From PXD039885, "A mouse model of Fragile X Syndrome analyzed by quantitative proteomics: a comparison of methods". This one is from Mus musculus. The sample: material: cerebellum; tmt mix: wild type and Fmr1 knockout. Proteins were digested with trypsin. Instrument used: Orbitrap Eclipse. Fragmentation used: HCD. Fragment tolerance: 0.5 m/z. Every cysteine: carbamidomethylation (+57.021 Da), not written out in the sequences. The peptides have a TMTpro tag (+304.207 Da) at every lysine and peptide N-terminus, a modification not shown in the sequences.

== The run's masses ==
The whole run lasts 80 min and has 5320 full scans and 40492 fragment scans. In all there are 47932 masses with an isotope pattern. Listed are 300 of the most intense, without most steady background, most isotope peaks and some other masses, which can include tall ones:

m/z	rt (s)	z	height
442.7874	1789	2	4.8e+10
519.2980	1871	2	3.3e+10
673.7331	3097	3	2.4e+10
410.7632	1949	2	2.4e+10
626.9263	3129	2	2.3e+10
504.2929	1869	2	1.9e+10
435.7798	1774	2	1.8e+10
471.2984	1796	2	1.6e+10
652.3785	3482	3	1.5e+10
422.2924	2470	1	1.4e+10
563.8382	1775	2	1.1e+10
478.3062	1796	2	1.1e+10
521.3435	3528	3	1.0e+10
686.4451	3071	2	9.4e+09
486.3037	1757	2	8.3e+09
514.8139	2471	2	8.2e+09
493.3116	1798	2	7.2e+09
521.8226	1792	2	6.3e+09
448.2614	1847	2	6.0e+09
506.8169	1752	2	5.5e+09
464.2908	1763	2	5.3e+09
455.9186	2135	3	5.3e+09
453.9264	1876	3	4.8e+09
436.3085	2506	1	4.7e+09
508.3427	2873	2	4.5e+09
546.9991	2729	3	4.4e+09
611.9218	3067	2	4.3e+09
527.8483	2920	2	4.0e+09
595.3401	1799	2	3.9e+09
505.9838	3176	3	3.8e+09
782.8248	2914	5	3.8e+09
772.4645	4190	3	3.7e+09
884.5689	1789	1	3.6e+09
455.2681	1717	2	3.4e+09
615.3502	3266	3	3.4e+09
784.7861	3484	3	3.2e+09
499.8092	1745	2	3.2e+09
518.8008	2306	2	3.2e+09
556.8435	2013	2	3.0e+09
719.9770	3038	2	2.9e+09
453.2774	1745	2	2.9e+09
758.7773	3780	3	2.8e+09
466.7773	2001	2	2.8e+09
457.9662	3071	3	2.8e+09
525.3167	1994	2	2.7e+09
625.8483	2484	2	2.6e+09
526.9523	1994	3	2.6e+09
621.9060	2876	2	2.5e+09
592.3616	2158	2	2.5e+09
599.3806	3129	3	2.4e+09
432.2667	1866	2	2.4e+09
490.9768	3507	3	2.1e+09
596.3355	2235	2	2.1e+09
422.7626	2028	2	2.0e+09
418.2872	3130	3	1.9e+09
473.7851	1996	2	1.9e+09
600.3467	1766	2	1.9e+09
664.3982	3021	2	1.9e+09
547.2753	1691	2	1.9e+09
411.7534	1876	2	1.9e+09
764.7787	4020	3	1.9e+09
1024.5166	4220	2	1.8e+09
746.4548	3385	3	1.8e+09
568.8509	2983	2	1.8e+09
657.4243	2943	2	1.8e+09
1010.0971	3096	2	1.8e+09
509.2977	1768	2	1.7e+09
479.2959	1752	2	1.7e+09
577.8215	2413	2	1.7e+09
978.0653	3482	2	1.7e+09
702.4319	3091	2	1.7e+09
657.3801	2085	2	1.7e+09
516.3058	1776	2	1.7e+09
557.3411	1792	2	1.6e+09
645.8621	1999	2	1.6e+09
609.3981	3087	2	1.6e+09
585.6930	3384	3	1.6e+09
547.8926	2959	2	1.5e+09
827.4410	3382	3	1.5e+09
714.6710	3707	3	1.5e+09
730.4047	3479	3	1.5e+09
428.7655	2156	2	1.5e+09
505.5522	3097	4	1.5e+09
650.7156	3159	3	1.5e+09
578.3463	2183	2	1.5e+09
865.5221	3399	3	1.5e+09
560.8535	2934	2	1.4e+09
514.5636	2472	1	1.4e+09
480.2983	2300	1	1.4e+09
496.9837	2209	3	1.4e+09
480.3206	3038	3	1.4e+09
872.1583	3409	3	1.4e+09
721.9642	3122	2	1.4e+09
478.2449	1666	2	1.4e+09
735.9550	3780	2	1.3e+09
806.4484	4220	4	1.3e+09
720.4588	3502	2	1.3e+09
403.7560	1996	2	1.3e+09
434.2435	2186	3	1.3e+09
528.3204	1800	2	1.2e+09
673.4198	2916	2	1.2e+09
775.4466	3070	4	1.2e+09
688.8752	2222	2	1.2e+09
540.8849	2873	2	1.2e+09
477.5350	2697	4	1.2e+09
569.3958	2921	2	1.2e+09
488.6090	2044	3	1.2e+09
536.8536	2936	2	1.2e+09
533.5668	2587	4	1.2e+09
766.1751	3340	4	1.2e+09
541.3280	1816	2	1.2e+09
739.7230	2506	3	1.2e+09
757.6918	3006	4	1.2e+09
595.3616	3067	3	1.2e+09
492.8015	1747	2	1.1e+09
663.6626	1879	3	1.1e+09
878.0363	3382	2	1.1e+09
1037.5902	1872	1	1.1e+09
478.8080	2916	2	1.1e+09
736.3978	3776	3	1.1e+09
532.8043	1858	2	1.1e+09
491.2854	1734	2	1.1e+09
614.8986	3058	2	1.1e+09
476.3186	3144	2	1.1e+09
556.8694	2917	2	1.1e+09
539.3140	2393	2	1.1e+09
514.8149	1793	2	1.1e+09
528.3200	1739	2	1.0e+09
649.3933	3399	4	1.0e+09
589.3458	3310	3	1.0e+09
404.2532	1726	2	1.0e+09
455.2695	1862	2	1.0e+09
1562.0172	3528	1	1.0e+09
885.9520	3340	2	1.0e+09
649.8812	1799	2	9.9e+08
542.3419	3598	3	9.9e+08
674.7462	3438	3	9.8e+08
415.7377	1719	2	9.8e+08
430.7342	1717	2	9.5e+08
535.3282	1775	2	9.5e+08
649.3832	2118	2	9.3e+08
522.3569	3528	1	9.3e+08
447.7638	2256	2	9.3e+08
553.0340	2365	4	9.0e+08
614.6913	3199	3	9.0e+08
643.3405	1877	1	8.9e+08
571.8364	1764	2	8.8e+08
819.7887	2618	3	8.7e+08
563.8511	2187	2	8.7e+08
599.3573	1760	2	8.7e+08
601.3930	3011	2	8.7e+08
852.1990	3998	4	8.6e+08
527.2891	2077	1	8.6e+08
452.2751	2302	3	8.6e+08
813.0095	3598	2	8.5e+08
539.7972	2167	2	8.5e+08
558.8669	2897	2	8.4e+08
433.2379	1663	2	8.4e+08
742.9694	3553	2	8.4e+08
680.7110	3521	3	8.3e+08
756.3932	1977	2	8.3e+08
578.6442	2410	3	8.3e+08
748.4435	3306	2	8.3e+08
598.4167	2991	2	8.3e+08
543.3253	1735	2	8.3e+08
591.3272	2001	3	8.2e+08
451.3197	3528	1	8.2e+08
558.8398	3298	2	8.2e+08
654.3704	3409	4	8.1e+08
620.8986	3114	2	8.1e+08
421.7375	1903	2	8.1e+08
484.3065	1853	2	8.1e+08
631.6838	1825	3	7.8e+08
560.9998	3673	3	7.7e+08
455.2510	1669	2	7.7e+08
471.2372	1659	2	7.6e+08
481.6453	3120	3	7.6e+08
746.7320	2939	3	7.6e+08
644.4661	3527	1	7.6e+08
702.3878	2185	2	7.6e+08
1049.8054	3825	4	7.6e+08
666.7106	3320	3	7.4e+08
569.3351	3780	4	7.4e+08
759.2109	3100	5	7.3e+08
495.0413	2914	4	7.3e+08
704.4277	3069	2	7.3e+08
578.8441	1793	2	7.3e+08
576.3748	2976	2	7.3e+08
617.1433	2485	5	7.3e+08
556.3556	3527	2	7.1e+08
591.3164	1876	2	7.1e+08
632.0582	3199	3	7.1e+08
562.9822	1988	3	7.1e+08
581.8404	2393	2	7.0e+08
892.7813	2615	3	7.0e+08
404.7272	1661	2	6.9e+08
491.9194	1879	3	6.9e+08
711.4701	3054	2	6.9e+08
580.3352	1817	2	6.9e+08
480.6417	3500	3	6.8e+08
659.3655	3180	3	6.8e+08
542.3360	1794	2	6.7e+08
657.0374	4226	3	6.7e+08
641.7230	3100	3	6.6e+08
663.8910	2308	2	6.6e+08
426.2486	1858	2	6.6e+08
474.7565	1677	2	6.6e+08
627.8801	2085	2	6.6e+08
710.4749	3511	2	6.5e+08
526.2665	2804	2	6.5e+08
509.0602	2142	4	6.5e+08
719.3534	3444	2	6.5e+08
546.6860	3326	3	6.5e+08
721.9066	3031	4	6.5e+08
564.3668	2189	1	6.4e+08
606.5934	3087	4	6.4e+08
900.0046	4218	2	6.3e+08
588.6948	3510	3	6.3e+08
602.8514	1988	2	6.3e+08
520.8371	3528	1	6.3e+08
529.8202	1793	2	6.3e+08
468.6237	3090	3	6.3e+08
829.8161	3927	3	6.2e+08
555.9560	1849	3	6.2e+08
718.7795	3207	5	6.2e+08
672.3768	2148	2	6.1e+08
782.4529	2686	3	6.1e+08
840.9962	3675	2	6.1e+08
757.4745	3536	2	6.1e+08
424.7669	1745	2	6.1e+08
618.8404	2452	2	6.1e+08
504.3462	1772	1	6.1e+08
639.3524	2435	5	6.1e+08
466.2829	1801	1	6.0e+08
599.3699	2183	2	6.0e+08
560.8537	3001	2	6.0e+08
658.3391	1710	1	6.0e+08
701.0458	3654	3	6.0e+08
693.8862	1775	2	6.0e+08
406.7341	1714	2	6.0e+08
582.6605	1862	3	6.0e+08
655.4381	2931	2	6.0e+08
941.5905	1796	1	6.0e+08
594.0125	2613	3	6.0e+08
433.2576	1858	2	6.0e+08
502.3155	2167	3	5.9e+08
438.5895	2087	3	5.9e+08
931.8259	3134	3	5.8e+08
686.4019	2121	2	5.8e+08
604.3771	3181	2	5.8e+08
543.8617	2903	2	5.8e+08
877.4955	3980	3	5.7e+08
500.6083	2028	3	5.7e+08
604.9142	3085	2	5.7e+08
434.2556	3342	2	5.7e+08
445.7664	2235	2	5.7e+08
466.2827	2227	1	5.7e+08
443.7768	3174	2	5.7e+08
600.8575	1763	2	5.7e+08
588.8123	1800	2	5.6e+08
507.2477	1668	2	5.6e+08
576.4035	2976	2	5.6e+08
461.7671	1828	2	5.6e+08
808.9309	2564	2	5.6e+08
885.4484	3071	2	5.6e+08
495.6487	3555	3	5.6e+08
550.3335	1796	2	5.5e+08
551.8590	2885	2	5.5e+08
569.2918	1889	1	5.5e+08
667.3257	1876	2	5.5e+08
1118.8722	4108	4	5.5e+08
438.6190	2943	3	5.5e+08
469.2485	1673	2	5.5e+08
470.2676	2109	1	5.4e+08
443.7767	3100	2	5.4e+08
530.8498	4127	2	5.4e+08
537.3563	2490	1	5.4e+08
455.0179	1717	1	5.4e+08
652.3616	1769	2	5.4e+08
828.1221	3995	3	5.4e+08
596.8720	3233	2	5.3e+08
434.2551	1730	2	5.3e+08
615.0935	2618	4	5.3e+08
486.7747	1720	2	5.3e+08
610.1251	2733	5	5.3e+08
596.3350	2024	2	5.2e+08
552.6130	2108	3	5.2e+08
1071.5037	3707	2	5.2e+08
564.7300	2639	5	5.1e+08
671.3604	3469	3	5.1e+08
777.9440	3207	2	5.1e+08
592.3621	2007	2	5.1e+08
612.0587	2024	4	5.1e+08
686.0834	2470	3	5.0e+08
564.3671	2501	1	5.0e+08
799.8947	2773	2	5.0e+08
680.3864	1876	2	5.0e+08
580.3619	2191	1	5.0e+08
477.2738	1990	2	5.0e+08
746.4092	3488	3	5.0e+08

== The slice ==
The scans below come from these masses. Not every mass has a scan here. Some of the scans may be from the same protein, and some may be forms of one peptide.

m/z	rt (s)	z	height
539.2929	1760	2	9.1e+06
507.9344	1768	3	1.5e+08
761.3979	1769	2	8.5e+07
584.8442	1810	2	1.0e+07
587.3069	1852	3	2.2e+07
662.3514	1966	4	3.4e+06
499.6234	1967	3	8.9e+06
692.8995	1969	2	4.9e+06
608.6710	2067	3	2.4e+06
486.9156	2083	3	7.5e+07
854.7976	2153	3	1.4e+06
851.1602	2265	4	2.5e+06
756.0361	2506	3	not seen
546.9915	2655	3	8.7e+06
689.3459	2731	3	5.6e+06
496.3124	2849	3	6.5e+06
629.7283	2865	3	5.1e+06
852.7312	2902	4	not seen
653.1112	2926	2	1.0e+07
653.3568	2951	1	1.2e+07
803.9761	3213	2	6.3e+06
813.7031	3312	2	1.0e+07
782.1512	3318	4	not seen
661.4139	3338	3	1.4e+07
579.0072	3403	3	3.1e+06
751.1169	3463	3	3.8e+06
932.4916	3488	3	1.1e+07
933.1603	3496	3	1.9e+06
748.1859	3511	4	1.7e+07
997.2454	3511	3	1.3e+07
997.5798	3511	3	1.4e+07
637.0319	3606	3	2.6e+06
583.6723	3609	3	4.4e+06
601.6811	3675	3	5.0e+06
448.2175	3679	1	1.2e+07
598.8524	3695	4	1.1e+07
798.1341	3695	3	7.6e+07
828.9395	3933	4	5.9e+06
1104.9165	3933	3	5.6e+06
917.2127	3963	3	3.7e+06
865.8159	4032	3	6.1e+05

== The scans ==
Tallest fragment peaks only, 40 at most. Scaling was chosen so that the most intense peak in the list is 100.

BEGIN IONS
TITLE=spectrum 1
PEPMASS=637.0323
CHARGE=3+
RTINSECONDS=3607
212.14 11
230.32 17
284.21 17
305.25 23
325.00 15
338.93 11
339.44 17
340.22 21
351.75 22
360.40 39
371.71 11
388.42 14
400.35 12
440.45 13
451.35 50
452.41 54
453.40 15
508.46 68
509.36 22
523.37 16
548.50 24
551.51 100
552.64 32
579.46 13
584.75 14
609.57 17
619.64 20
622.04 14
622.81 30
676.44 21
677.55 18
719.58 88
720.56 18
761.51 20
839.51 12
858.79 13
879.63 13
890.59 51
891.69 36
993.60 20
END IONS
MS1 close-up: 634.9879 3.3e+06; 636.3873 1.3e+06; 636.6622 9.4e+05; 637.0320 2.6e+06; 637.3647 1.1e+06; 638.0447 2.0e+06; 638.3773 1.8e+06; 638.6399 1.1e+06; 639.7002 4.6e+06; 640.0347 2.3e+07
Best candidate: FVPLEWNPNGK (0.99)
Marked peaks: 325.00 = b3^2, 360.40 = y4^2, 451.35 = y1, 452.41 = b1, 453.40 = b1 13C, 508.46 = y2, 509.36 = y2 13C, 523.37 = a2, 551.51 = b2, 552.64 = b2 13C, 719.58 = y4, 720.56 = y4 13C, 761.51 = b4, 890.59 = b5, 891.69 = b5 13C

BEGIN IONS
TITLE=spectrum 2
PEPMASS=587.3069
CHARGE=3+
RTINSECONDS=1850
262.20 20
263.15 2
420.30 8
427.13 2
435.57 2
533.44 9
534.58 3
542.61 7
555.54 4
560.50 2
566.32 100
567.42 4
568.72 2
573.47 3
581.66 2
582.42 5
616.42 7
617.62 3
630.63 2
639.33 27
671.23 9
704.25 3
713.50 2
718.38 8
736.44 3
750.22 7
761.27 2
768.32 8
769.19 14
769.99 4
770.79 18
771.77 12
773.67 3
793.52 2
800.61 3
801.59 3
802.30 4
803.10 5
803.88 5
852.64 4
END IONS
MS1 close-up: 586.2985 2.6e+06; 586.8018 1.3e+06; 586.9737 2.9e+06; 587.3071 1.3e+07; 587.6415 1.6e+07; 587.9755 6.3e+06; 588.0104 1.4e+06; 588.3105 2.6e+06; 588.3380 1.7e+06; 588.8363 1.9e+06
Best candidate: DLPM[+15.9949]NPRPQESR (0.98)
Marked peaks: 262.20 = y2, 420.30 = b1, 533.44 = b2, 534.58 = b2 13C, 616.42 = y5, 630.63 = b3, 671.23 = y11^2, 793.52 = b11^2

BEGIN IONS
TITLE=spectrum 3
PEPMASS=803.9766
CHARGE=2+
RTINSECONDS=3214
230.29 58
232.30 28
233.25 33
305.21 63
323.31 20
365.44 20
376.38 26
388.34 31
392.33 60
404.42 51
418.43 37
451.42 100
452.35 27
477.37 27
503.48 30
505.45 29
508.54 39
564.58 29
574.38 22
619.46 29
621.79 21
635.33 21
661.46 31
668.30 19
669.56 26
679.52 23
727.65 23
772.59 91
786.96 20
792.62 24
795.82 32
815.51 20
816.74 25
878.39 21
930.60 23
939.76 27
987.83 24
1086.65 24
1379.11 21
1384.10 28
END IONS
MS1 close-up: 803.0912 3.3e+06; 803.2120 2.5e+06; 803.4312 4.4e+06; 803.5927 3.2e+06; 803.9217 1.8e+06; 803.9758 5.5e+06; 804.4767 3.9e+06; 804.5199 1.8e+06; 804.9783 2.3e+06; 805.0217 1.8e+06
Best candidate: SLYFNGLGK (0.99)
Marked peaks: 392.33 = b1, 451.42 = y1, 452.35 = y1 13C, 477.37 = a2, 505.45 = b2, 508.54 = y2, 792.62 = y5, 815.51 = b4, 939.76 = y6

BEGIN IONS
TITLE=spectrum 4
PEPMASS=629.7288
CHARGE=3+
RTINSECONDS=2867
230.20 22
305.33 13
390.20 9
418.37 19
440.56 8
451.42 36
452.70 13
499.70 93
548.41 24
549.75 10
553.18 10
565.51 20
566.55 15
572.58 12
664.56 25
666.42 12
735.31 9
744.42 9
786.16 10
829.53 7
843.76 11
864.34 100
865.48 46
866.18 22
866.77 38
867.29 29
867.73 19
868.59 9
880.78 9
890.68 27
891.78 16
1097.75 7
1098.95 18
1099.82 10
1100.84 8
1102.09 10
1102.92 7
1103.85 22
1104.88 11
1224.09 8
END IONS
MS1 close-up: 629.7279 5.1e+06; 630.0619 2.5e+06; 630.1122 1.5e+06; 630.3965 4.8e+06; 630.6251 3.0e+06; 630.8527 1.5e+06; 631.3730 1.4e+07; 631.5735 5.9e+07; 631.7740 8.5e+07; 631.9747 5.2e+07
Best candidate: LFVPEPRPVPK (0.99)
Marked peaks: 418.37 = b1, 451.42 = y1, 499.70 = y6^2, 548.41 = y2, 565.51 = b2, 572.58 = b7^2, 664.56 = b3, 890.68 = b5, 891.78 = b5 13C

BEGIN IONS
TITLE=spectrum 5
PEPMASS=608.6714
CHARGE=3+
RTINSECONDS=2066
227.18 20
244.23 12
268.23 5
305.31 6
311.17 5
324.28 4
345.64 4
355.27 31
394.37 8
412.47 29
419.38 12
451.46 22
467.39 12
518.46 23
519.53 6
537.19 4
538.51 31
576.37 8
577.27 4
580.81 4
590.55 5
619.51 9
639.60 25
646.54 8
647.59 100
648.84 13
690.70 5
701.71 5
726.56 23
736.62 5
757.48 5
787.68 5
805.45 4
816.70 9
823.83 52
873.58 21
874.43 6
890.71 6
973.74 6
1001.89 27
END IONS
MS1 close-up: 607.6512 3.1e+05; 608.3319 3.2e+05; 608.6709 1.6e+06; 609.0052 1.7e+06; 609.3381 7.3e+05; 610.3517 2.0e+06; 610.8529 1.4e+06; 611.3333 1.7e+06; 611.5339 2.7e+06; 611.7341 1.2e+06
Best candidate: NVEPEQPSTSK (0.99)
Marked peaks: 412.47 = y5^2, 419.38 = b1, 451.46 = y1, 467.39 = y6-H2O^2, 518.46 = b2, 519.53 = b2 13C, 538.51 = y2, 619.51 = a3, 639.60 = y3, 647.59 = b3, 726.56 = y4, 873.58 = b5, 874.43 = b5 13C

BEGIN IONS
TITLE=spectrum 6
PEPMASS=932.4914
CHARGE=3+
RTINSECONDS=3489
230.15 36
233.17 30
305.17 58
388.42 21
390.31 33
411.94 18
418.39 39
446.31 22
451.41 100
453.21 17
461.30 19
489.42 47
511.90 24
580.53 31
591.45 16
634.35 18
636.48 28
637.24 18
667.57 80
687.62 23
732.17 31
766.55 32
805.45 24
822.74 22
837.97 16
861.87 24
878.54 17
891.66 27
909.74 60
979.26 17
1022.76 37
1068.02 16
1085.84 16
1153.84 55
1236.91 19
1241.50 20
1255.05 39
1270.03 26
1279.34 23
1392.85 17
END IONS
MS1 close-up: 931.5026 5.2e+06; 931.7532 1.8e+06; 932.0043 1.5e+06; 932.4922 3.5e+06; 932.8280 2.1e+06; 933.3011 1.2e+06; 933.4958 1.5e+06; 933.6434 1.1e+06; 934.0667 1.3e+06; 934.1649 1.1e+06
Best candidate: LAFGESLMTHAM[+15.9949]TFTAVSEK (0.98)
Marked peaks: 390.31 = a1, 411.94 = b5^2, 418.39 = b1, 451.41 = y1, 489.42 = b2, 580.53 = y2, 636.48 = b3, 667.57 = y3, 687.62 = b10-H2O^2, 732.17 = b11^2, 766.55 = y4, 805.45 = b12^2, 822.74 = b5, 878.54 = y13-H2O^2, 891.66 = b6-H2O, 909.74 = b6, 1022.76 = b7, 1085.84 = y7, 1153.84 = b8, 1236.91 = b9-H2O, 1255.05 = b9

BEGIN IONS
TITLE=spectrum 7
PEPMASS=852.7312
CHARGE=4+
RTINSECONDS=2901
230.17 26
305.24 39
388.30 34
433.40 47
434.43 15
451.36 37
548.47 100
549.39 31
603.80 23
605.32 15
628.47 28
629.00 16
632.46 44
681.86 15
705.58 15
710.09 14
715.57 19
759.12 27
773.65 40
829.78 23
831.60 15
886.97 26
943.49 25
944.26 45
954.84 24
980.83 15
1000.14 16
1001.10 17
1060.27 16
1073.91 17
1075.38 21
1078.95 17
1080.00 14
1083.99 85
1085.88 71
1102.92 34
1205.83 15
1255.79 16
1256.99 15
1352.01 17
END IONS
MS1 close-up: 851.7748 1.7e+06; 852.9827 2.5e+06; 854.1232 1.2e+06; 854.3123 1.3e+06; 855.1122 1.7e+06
Best candidate: QPQQRPTDMSALNNLFGPQKPK (0.90)
Marked peaks: 433.40 = b1 or y1-H2O, 451.36 = y1, 548.47 = y2, 549.39 = y2 13C, 603.80 = y5^2, 628.47 = b8^2, 705.58 = y7^2, 829.78 = b12^2, 943.49 = b14^2, 980.83 = y3, 1000.14 = b15^2, 1073.91 = b16^2, 1205.83 = y5, 1255.79 = b8, 1256.99 = b8 13C

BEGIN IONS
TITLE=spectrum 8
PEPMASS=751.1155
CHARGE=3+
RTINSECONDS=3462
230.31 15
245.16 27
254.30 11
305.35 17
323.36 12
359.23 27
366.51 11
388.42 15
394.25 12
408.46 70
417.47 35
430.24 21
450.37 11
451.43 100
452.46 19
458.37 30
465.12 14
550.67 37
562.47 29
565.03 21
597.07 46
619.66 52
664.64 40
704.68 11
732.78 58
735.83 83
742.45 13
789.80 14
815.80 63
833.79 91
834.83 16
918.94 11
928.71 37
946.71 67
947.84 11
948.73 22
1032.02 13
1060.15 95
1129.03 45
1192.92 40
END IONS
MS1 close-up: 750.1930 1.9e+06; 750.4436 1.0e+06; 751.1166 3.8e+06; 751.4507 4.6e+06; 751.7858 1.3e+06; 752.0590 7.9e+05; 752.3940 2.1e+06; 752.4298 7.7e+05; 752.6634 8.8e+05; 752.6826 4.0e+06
Best candidate: SGLGITIIPM[+15.9949]NVANVK (0.99)
Marked peaks: 451.43 = y1, 452.46 = y1 13C, 550.67 = y2, 562.47 = b3, 597.07 = y8^2, 619.66 = b4, 664.64 = y3, 704.68 = a5, 732.78 = b5, 735.83 = y4, 815.80 = b6-H2O, 833.79 = b6, 918.94 = a7, 946.71 = b7, 947.84 = b7 13C, 948.73 = y6, 1060.15 = b8, 1192.92 = y8

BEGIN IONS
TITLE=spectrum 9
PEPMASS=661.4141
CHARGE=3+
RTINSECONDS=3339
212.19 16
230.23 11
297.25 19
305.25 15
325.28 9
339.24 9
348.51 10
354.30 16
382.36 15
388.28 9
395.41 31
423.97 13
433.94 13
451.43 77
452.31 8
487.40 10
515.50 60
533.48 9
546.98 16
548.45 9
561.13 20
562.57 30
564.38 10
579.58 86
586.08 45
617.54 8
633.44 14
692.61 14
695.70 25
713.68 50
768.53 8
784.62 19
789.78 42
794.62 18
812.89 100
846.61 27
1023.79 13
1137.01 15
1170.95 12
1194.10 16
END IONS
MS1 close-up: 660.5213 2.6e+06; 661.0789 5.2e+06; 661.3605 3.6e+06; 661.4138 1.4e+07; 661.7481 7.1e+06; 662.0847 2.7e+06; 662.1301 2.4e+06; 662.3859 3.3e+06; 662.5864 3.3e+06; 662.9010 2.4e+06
Best candidate: PLPTVPGGLGPIQK (0.99)
Marked peaks: 395.41 = y4^2, 423.97 = y5^2, 451.43 = y1, 452.31 = y1 13C, 487.40 = a2, 515.50 = b2, 562.57 = y2-NH3, 579.58 = y2, 586.08 = y9^2, 692.61 = y3, 695.70 = b4-H2O, 713.68 = b4, 784.62 = a5, 789.78 = y4, 794.62 = b5-H2O, 812.89 = b5, 846.61 = y5, 1023.79 = b8, 1137.01 = b9, 1170.95 = y9, 1194.10 = b10

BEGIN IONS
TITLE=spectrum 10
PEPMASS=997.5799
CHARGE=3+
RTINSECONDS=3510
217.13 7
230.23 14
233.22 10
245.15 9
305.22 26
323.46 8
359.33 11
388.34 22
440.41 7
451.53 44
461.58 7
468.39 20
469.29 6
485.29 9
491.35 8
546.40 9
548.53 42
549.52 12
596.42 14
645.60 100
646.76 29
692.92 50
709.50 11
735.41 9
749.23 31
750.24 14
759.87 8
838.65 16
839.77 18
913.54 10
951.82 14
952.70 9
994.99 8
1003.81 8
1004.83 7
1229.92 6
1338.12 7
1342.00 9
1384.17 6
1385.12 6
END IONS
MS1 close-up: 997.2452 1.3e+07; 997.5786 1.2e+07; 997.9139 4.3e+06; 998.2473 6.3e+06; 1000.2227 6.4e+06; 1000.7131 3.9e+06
Best candidate: YQLEIKIPETYPFNPPK selected as M+1 (0.99)
Marked peaks: 323.46 = y3^2, 440.41 = a1, 451.53 = y1, 468.39 = b1, 469.29 = b1 13C, 548.53 = y2, 549.52 = y2 13C, 596.42 = b2, 645.60 = y3, 646.76 = y3 13C, 692.92 = b6^2, 709.50 = b3, 749.23 = b7^2, 838.65 = b4, 951.82 = b5, 952.70 = b5 13C, 1003.81 = y6, 1384.17 = b6, 1385.12 = b6 13C

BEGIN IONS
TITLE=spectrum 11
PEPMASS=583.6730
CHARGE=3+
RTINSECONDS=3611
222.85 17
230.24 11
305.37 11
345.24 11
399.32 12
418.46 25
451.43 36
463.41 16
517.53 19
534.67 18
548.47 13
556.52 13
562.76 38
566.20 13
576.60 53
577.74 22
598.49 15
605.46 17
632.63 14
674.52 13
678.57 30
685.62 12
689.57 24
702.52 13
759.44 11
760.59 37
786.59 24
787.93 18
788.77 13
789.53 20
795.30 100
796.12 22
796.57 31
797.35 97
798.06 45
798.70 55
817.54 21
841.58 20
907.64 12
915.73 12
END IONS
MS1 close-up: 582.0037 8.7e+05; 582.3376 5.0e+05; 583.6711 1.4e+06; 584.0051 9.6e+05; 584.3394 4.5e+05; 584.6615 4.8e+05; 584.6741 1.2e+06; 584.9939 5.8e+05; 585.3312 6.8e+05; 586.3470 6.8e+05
Best candidate: SALLQMVEELRR (0.99)
Marked peaks: 222.85 = y3^2, 463.41 = b2, 548.47 = a3, 556.52 = y4-NH3, 576.60 = b3, 577.74 = b3 13C, 689.57 = b4, 702.52 = y5, 787.93 = b11^2, 817.54 = b5

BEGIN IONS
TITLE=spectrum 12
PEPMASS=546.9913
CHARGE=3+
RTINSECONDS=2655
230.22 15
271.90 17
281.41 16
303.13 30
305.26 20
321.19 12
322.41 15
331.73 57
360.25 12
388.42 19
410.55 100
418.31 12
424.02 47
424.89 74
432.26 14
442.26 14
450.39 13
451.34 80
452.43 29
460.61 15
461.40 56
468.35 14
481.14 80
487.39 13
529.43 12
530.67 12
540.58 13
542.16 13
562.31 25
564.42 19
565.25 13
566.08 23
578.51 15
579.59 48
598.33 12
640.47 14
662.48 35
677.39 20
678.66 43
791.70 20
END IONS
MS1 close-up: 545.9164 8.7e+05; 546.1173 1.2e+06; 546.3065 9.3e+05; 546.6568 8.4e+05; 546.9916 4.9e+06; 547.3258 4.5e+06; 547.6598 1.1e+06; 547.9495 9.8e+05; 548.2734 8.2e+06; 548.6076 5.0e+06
Best candidate: YHGWLVQK (0.99)
Marked peaks: 331.73 = b3^2, 424.89 = b4^2, 451.34 = y1, 452.43 = y1 13C, 468.35 = b1, 579.59 = y2, 662.48 = b3, 678.66 = y3, 791.70 = y4

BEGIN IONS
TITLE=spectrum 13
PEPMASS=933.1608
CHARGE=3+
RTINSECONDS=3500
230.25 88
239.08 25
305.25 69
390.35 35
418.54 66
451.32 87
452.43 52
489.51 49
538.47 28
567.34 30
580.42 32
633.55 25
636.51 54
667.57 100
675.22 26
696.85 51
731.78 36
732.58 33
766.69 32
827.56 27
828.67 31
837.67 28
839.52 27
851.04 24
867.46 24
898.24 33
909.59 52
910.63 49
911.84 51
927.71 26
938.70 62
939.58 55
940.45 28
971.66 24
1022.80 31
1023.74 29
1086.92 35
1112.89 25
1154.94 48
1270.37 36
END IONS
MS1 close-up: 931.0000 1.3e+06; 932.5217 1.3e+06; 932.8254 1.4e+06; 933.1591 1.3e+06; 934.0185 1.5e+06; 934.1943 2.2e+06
Best candidate: LAFGESLMTHAM[+15.9949]TFTAVSEK selected as M+2 (0.95)
Marked peaks: 390.35 = a1, 418.54 = b1, 451.32 = y1, 489.51 = b2, 580.42 = y2, 636.51 = b3, 667.57 = y3, 696.85 = b10^2, 766.69 = y4, 837.67 = y5, 909.59 = b6, 938.70 = y6, 1022.80 = b7

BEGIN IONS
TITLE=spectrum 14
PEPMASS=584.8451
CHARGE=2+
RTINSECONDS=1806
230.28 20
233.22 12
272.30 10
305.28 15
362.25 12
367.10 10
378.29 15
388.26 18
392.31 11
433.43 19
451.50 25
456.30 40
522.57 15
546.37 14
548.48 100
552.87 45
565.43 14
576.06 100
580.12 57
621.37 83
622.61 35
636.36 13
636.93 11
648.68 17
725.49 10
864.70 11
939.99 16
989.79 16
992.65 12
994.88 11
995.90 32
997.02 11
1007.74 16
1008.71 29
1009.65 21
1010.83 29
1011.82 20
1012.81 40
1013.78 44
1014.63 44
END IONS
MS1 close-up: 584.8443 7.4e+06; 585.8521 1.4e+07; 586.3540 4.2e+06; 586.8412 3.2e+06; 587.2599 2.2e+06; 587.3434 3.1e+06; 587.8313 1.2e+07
Best candidate: unidentified

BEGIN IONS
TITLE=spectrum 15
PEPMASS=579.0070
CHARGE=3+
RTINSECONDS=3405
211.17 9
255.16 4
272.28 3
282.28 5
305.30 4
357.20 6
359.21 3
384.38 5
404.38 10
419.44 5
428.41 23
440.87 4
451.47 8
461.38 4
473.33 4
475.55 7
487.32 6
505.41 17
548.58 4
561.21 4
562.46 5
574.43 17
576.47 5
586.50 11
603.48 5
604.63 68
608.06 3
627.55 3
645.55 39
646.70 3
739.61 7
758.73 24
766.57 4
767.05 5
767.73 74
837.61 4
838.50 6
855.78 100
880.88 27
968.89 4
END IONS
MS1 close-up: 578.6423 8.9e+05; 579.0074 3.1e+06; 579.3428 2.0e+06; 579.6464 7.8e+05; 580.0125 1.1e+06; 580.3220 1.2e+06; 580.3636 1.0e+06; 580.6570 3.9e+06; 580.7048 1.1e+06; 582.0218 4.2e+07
Best candidate: VTVYLPLATNSPR (0.99)
Marked peaks: 272.28 = y2, 404.38 = b1, 428.41 = y8^2, 473.33 = y4, 505.41 = b2, 574.43 = y5, 586.50 = b3-H2O, 604.63 = b3, 627.55 = y6-H2O, 645.55 = y6, 646.70 = y6 13C, 758.73 = y7, 767.73 = b4, 855.78 = y8, 880.88 = b5, 968.89 = y9

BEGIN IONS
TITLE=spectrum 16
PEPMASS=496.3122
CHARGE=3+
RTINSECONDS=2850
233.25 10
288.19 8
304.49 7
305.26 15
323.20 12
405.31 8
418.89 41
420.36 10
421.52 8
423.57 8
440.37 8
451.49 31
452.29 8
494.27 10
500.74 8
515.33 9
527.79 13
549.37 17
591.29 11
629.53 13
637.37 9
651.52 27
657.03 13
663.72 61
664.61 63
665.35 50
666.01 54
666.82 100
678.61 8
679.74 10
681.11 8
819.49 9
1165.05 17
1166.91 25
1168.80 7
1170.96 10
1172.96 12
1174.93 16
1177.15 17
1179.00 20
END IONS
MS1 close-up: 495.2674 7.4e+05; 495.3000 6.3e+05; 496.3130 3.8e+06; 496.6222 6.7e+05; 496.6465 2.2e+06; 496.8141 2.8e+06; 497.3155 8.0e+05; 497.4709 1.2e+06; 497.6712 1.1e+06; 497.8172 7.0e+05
Best candidate: FRLDSLK (0.90)
Marked peaks: 418.89 = b4^2, 440.37 = y5^2, 451.49 = y1, 591.29 = b2-NH3, 651.52 = y3, 819.49 = b4-NH3

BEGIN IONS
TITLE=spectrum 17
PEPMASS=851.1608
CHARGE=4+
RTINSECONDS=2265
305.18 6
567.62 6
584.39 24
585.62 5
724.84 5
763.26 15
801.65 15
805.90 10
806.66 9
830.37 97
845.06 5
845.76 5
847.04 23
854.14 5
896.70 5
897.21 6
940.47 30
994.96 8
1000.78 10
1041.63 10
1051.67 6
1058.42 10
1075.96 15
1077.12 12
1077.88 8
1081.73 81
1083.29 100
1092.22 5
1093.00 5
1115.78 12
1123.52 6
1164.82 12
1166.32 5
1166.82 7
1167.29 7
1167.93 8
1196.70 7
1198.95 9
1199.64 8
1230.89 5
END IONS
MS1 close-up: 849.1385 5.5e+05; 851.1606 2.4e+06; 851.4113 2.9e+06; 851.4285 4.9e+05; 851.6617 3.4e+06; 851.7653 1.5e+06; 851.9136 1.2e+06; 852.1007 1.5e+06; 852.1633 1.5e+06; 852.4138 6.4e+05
Best candidate: RSPQGSSESTSSDKEDDEATDYVFR (0.90)
Marked peaks: 584.39 = y4, 763.26 = b16^3, 801.65 = b17^3, 805.90 = b13^2, 830.37 = b5, 847.04 = p-H2O^4, 896.70 = y12^2, 940.47 = b21^3, 1000.78 = y8, 1115.78 = y9 or b8-H2O, 1199.64 = y18^2, 1230.89 = y10

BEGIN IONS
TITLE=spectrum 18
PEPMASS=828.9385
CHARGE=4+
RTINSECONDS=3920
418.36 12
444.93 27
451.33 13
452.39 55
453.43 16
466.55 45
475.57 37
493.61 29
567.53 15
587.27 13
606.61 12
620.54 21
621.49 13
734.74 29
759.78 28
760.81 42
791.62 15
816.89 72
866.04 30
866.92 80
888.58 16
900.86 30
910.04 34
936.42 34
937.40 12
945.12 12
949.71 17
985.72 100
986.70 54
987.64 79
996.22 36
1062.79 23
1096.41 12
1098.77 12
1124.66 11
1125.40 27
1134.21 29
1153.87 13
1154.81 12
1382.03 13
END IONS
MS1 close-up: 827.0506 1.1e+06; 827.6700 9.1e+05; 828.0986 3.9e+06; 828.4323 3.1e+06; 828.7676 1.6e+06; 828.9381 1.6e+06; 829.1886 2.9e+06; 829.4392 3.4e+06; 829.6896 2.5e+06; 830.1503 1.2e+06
Best candidate: FPGQNTLPGDGLFPLNNQLPPPSSTFPR (0.90)
Marked peaks: 444.93 = y8^2, 452.39 = b1, 453.43 = b1 13C, 475.57 = b6^2, 493.61 = y9^2, 606.61 = b3, 734.74 = b4, 791.62 = y7, 888.58 = y8, 949.71 = b6, 985.72 = y9, 986.70 = y9 13C, 1062.79 = b7, 1098.77 = y10

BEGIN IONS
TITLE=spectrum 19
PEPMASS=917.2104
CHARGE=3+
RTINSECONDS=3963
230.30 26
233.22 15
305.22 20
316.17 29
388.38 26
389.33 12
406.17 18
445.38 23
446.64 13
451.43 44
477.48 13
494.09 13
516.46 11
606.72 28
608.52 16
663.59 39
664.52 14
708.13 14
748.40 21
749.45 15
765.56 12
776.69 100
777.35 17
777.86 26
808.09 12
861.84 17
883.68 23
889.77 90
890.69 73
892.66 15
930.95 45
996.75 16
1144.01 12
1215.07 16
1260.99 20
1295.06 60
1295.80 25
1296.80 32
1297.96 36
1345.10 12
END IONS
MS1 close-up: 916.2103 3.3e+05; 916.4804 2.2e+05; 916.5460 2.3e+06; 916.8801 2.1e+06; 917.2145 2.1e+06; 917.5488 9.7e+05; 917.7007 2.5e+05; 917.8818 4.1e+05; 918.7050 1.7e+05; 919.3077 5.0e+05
Best candidate: TAEGLLPFAEAEAFLKK selected as M+2 (0.99)
Marked peaks: 451.43 = y1, 477.48 = b2, 494.09 = b7^2, 606.72 = b3, 663.59 = b4, 664.52 = b4 13C, 708.13 = y7^2, 776.69 = b5, 808.09 = y9^2, 883.68 = y2, 889.77 = b6, 996.75 = y3, 1144.01 = y4, 1215.07 = y5

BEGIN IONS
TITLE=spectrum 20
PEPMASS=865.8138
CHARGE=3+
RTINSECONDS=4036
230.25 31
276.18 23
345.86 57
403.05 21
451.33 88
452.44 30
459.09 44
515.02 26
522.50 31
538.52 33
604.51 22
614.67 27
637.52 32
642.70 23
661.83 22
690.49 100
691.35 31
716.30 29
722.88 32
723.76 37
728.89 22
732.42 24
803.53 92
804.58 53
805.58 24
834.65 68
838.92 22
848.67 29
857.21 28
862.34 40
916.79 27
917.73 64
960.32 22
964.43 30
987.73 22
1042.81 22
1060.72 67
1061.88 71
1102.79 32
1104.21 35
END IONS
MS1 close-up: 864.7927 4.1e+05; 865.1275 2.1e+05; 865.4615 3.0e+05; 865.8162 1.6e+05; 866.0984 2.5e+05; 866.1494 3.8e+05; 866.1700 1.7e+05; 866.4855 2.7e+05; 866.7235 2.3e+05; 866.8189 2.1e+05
Best candidate: SVQALIADFQGTPTFTYK (0.99)
Marked peaks: 451.33 = y1, 452.44 = y1 13C, 614.67 = y2, 690.49 = b4, 691.35 = b4 13C, 803.53 = b5, 804.58 = b5 13C, 862.34 = y4, 916.79 = b6, 987.73 = b7, 1060.72 = y6, 1102.79 = y17^2 or b8

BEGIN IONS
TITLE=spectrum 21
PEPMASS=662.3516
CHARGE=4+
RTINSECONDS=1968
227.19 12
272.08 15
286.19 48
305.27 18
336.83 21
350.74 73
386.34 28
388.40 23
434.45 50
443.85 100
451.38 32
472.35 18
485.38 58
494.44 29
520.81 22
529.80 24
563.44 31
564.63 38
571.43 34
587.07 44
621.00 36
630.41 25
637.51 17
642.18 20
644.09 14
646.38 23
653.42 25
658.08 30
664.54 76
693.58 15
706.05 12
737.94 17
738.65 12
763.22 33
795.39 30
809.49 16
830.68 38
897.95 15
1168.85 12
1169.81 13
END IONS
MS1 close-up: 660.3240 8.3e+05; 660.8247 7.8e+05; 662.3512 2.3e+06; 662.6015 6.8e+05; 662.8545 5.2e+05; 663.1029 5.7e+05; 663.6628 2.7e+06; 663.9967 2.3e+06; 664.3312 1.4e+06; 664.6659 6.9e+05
Best candidate: EHEADTANM[+15.9949]SDKELK (0.99)
Marked peaks: 286.19 = b2^2, 350.74 = b3^2, 386.34 = b4^2, 434.45 = b1, 443.85 = b5^2, 451.38 = y1, 494.44 = b6^2, 520.81 = b7-H2O^2, 529.80 = b7^2, 563.44 = y4^2, 564.63 = y2, 571.43 = b2, 587.07 = b8^2, 621.00 = y5^2, 658.08 = p-H2O^4, 664.54 = y6^2, 693.58 = y3, 737.94 = y7^2, 795.39 = y8^2, 830.68 = y9^2

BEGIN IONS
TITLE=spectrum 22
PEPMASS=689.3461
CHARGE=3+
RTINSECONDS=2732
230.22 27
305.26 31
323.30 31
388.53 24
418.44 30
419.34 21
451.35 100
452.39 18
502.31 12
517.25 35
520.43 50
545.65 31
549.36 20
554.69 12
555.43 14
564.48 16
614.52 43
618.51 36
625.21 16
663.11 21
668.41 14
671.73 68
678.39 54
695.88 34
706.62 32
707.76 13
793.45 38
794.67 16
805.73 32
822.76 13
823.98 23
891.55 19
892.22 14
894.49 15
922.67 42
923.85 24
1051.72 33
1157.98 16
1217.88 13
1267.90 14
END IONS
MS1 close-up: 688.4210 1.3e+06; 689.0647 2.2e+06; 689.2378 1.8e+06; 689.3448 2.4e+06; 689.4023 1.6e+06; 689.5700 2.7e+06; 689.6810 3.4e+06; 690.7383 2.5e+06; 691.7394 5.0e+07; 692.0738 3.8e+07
Best candidate: LMEDEETDQGYK (0.99)
Marked peaks: 418.44 = b1, 451.35 = y1, 452.39 = y1 13C, 549.36 = b2, 614.52 = y2, 671.73 = y3, 678.39 = b3, 793.45 = b4, 894.49 = a5, 922.67 = b5, 923.85 = b5 13C, 1051.72 = b6, 1267.90 = b8

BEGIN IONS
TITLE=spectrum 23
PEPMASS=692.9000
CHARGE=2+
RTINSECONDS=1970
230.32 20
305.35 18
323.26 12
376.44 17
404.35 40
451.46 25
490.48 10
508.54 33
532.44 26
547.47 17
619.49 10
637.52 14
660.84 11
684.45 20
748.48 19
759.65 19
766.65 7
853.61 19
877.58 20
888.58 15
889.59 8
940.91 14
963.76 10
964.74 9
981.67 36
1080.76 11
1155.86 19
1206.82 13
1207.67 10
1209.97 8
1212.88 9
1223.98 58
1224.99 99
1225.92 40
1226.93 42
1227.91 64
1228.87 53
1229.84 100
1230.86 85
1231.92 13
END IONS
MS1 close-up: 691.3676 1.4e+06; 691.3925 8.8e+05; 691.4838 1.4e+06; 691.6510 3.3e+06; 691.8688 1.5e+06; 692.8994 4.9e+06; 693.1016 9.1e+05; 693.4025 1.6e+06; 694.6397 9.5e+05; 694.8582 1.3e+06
Best candidate: VQSEEGK (0.99)
Marked peaks: 376.44 = a1, 404.35 = b1, 451.46 = y1, 490.48 = y2-H2O, 508.54 = y2, 532.44 = b2, 619.49 = b3, 637.52 = y3, 748.48 = b4, 766.65 = y4, 853.61 = y5, 877.58 = b5, 981.67 = y6

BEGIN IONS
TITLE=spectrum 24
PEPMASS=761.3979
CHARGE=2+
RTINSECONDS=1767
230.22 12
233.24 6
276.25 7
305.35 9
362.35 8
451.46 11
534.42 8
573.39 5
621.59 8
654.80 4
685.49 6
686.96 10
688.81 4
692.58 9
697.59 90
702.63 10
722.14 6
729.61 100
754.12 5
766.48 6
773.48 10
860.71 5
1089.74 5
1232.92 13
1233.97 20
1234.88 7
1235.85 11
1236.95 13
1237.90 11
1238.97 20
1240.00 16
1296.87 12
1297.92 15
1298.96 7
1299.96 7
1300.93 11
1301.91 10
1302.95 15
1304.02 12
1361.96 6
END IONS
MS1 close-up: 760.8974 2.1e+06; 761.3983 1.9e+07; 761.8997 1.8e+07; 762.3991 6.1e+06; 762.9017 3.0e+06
Best candidate: GM[+15.9949]QEASM[+15.9949]K (0.90)
Marked peaks: 362.35 = b1, 451.46 = y1, 685.49 = y3, 766.48 = b4

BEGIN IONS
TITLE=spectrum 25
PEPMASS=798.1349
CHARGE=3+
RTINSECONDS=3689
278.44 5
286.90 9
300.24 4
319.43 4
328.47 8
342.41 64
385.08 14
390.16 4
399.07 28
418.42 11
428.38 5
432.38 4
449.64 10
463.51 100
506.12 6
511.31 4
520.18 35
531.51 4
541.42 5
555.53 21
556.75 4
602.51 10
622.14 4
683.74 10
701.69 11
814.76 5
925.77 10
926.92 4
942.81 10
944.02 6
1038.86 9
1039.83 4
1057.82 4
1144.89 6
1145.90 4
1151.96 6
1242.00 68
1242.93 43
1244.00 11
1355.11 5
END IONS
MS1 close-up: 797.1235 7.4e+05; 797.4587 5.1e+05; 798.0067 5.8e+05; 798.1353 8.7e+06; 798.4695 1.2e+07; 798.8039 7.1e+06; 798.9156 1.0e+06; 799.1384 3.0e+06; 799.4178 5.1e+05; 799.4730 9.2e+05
Best candidate: IHQIELIPSDQLVAVISGR (0.99)
Marked peaks: 278.44 = b2^2, 319.43 = y3, 342.41 = b3^2, 399.07 = b4^2, 418.42 = b1, 432.38 = y4, 463.51 = b5^2, 520.18 = b6^2, 531.51 = y5, 555.53 = b2, 602.51 = y6, 683.74 = b3 or y7-H2O, 701.69 = y7, 814.76 = y8, 925.77 = b5, 926.92 = b5 13C, 942.81 = y9, 1038.86 = b6, 1057.82 = y10, 1144.89 = y11, 1145.90 = y11 13C, 1151.96 = b7, 1242.00 = y12, 1242.93 = y12 13C, 1355.11 = y13

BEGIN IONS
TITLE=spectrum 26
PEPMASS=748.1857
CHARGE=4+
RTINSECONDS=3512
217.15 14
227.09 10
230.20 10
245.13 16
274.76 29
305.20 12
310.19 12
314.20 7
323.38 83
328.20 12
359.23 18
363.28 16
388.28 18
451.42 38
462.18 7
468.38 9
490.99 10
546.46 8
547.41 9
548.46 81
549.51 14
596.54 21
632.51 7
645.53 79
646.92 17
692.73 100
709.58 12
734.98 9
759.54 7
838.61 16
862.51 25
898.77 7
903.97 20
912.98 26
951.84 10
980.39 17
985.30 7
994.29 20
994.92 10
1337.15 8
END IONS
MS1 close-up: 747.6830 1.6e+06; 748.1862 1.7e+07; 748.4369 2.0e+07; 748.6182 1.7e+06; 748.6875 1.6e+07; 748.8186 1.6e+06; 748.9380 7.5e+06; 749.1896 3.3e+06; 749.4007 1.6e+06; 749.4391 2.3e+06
Best candidate: YQLEIKIPETYPFNPPK (0.99)
Marked peaks: 274.76 = y2^2, 323.38 = y3^2, 451.42 = y1, 468.38 = b1, 548.46 = y2, 549.51 = y2 13C, 596.54 = b2, 645.53 = y3, 692.73 = b6^2, 709.58 = b3, 759.54 = y4, 838.61 = b4, 862.51 = b9^2, 912.98 = b10^2, 985.30 = b11-H2O^2, 994.29 = b11^2

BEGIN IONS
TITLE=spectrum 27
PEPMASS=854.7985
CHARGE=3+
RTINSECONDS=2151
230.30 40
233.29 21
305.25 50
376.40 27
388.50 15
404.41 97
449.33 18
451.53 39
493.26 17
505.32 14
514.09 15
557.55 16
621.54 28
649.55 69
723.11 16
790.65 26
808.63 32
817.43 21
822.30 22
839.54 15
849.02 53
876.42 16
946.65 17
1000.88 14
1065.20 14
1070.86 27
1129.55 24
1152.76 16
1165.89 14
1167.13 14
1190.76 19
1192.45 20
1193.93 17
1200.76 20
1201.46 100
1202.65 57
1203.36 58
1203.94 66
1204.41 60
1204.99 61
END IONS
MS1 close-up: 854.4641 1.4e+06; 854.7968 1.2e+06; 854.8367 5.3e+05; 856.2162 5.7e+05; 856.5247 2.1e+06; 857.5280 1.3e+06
Best candidate: VTGSPAEEDEEETKK selected as M+1 (0.99)
Marked peaks: 376.40 = a1, 404.41 = b1, 451.53 = y1, 493.26 = y3^2, 505.32 = b2, 557.55 = y4^2, 621.54 = a4, 649.55 = b4, 808.63 = y8^2, 946.65 = b7, 1000.88 = y12^2, 1070.86 = y14-H2O^2, 1190.76 = b9

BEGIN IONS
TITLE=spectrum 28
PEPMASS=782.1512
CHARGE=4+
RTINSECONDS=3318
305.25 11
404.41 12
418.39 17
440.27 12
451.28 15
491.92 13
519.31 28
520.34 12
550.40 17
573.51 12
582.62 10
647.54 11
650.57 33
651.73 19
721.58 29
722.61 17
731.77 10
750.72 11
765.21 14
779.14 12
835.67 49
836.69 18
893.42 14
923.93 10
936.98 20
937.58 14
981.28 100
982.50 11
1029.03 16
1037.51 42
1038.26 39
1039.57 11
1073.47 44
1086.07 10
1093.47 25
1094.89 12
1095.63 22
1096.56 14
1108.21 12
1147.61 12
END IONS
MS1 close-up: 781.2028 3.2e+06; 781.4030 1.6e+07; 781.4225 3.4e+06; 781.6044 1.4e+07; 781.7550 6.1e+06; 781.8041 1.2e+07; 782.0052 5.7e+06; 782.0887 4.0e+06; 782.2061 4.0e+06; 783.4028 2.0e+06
Best candidate: VDMANFAISSIRPHLMQQSVEYER (0.99)
Marked peaks: 404.41 = b1, 519.31 = b2, 520.34 = b2 13C, 650.57 = b3, 721.58 = b4, 722.61 = b4 13C, 835.67 = b5, 836.69 = b5 13C, 893.42 = y14^2 or y7-NH3, 936.98 = y15^2, 1037.51 = y17^2

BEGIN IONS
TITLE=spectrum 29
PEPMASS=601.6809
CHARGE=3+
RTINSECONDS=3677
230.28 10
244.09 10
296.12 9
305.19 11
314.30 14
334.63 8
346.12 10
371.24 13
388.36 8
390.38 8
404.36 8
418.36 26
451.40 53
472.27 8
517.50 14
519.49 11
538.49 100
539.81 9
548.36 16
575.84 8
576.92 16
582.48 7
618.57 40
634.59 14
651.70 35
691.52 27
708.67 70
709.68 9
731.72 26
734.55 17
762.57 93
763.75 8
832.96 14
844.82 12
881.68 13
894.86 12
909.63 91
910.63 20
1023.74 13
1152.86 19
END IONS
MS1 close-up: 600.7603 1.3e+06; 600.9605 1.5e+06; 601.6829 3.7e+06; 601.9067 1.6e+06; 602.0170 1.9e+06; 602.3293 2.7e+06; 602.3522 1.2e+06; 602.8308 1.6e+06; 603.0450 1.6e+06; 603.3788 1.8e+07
Best candidate: LTDGAFWGLSK (0.99)
Marked peaks: 390.38 = a1, 418.36 = b1, 451.40 = y1, 519.49 = b2, 538.49 = y2, 634.59 = b3 or y3-NH3, 651.70 = y3, 691.52 = b4, 708.67 = y4, 709.68 = y4 13C, 762.57 = b5, 763.75 = b5 13C, 894.86 = y5, 909.63 = b6, 910.63 = b6 13C, 1023.74 = y6-H2O, 1152.86 = b8

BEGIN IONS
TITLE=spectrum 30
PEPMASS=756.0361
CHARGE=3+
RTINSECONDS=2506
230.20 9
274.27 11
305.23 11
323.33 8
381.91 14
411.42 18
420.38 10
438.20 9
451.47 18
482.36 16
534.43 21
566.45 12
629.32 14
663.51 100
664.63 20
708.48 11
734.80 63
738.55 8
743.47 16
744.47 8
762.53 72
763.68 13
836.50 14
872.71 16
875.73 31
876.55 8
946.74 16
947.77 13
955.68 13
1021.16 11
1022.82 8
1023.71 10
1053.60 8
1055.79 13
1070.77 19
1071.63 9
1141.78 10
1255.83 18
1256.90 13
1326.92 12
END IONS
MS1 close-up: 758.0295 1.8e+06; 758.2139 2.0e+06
Best candidate: DNEVLANADM[+15.9949]ENFAHVR selected as M+1 (0.99)
Marked peaks: 274.27 = y2, 411.42 = y3, 420.38 = b1, 482.36 = y4, 534.43 = b2, 566.45 = b8^2, 629.32 = y5, 663.51 = b3, 664.63 = b3 13C, 743.47 = y6, 744.47 = y6 13C, 762.53 = b4, 763.68 = b4 13C, 872.71 = y7, 875.73 = b5, 876.55 = b5 13C, 946.74 = b6

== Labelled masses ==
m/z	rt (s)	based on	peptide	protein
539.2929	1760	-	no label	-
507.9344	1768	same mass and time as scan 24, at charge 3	GM[+15.9949]QEASM[+15.9949]K	Amph
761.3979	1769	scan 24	GM[+15.9949]QEASM[+15.9949]K	Amph
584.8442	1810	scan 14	no label	-
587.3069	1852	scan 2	DLPM[+15.9949]NPRPQESR	Cdc42bpa
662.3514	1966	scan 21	EHEADTANM[+15.9949]SDKELK	Naa15
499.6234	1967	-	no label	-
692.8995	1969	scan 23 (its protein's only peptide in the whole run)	VQSEEGK	Kcnab3 (rests on one peptide)
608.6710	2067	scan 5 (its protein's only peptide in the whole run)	NVEPEQPSTSK	Aven (rests on one peptide)
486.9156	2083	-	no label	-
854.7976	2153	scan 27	VTGSPAEEDEEETKK selected as M+1	Coil
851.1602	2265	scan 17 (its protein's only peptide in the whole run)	RSPQGSSESTSSDKEDDEATDYVFR	Sgsm1 (rests on one peptide)
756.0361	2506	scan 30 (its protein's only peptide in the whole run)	DNEVLANADM[+15.9949]ENFAHVR selected as M+1	Lrig1 (rests on one peptide)
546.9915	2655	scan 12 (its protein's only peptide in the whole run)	YHGWLVQK	Gltp (rests on one peptide)
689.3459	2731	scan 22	LMEDEETDQGYK	Coil
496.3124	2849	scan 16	FRLDSLK	Tbc1d1
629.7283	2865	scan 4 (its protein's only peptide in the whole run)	LFVPEPRPVPK	Ralgapb (rests on one peptide)
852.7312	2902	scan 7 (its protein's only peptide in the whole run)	QPQQRPTDMSALNNLFGPQKPK	Scyl2 (rests on one peptide)
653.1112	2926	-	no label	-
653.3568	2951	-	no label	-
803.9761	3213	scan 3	SLYFNGLGK	Reln
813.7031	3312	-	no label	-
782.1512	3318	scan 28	VDMANFAISSIRPHLMQQSVEYER	Tcp11l1
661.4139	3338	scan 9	PLPTVPGGLGPIQK	Tcp11l1
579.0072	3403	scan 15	VTVYLPLATNSPR	Reln
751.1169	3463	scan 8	SGLGITIIPM[+15.9949]NVANVK	Arap2
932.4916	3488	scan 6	LAFGESLMTHAM[+15.9949]TFTAVSEK	Blmh
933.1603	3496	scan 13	LAFGESLMTHAM[+15.9949]TFTAVSEK selected as M+2	Blmh
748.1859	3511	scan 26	YQLEIKIPETYPFNPPK	Ube2k
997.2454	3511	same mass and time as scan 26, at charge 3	YQLEIKIPETYPFNPPK	Ube2k
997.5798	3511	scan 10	YQLEIKIPETYPFNPPK selected as M+1	Ube2k
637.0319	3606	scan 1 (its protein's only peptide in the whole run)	FVPLEWNPNGK	Cntnap5a (or a close relative) (rests on one peptide)
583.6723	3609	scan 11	SALLQMVEELRR	Tbc1d1
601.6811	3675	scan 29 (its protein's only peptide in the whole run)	LTDGAFWGLSK	Lrig1 (rests on one peptide)
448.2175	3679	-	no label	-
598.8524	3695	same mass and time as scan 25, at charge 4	IHQIELIPSDQLVAVISGR	Cdc42bpa
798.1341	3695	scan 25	IHQIELIPSDQLVAVISGR	Cdc42bpa
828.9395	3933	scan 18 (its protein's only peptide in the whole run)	FPGQNTLPGDGLFPLNNQLPPPSSTFPR	Dlgap4 (rests on one peptide)
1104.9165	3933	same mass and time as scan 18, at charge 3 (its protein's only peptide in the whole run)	FPGQNTLPGDGLFPLNNQLPPPSSTFPR	Dlgap4 (rests on one peptide)
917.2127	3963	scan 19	TAEGLLPFAEAEAFLKK selected as M+2	Map7d1
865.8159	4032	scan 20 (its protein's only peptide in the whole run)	SVQALIADFQGTPTFTYK	Stxbp2 (rests on one peptide)

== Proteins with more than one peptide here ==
- Scans 2 and 25: 2 peptides of Serine/threonine-protein kinase MRCK alpha (Cdc42bpa, Q3UU96). These scans cover residues 1255-1273 and 1581-1592 of its 1719 residues.
- Scans 3 and 15: 2 peptides of Reelin (Reln, Q60841). These scans cover residues 1483-1491 and 1729-1741 of its 3461 residues.
- Scans 9 and 28: 2 peptides of T-complex protein 11-like protein 1 (Tcp11l1, Q8BTG3). These scans cover residues 224-247 and 461-474 of its 509 residues.
- Scans 11 and 16: 2 peptides of TBC1 domain family member 1 (Tbc1d1, Q60949). These scans cover residues 485-491 and 1224-1235 of its 1255 residues.
- Scans 22 and 27: 2 peptides of Coilin (Coil, Q5SU73). These scans cover residues 116-127 and 168-182 of its 570 residues.
- Scans 29 and 30: 2 peptides of Leucine-rich repeats and immunoglobulin-like domains protein 1 (Lrig1, P70193). These scans cover residues 252-262 and 535-551 of its 1091 residues.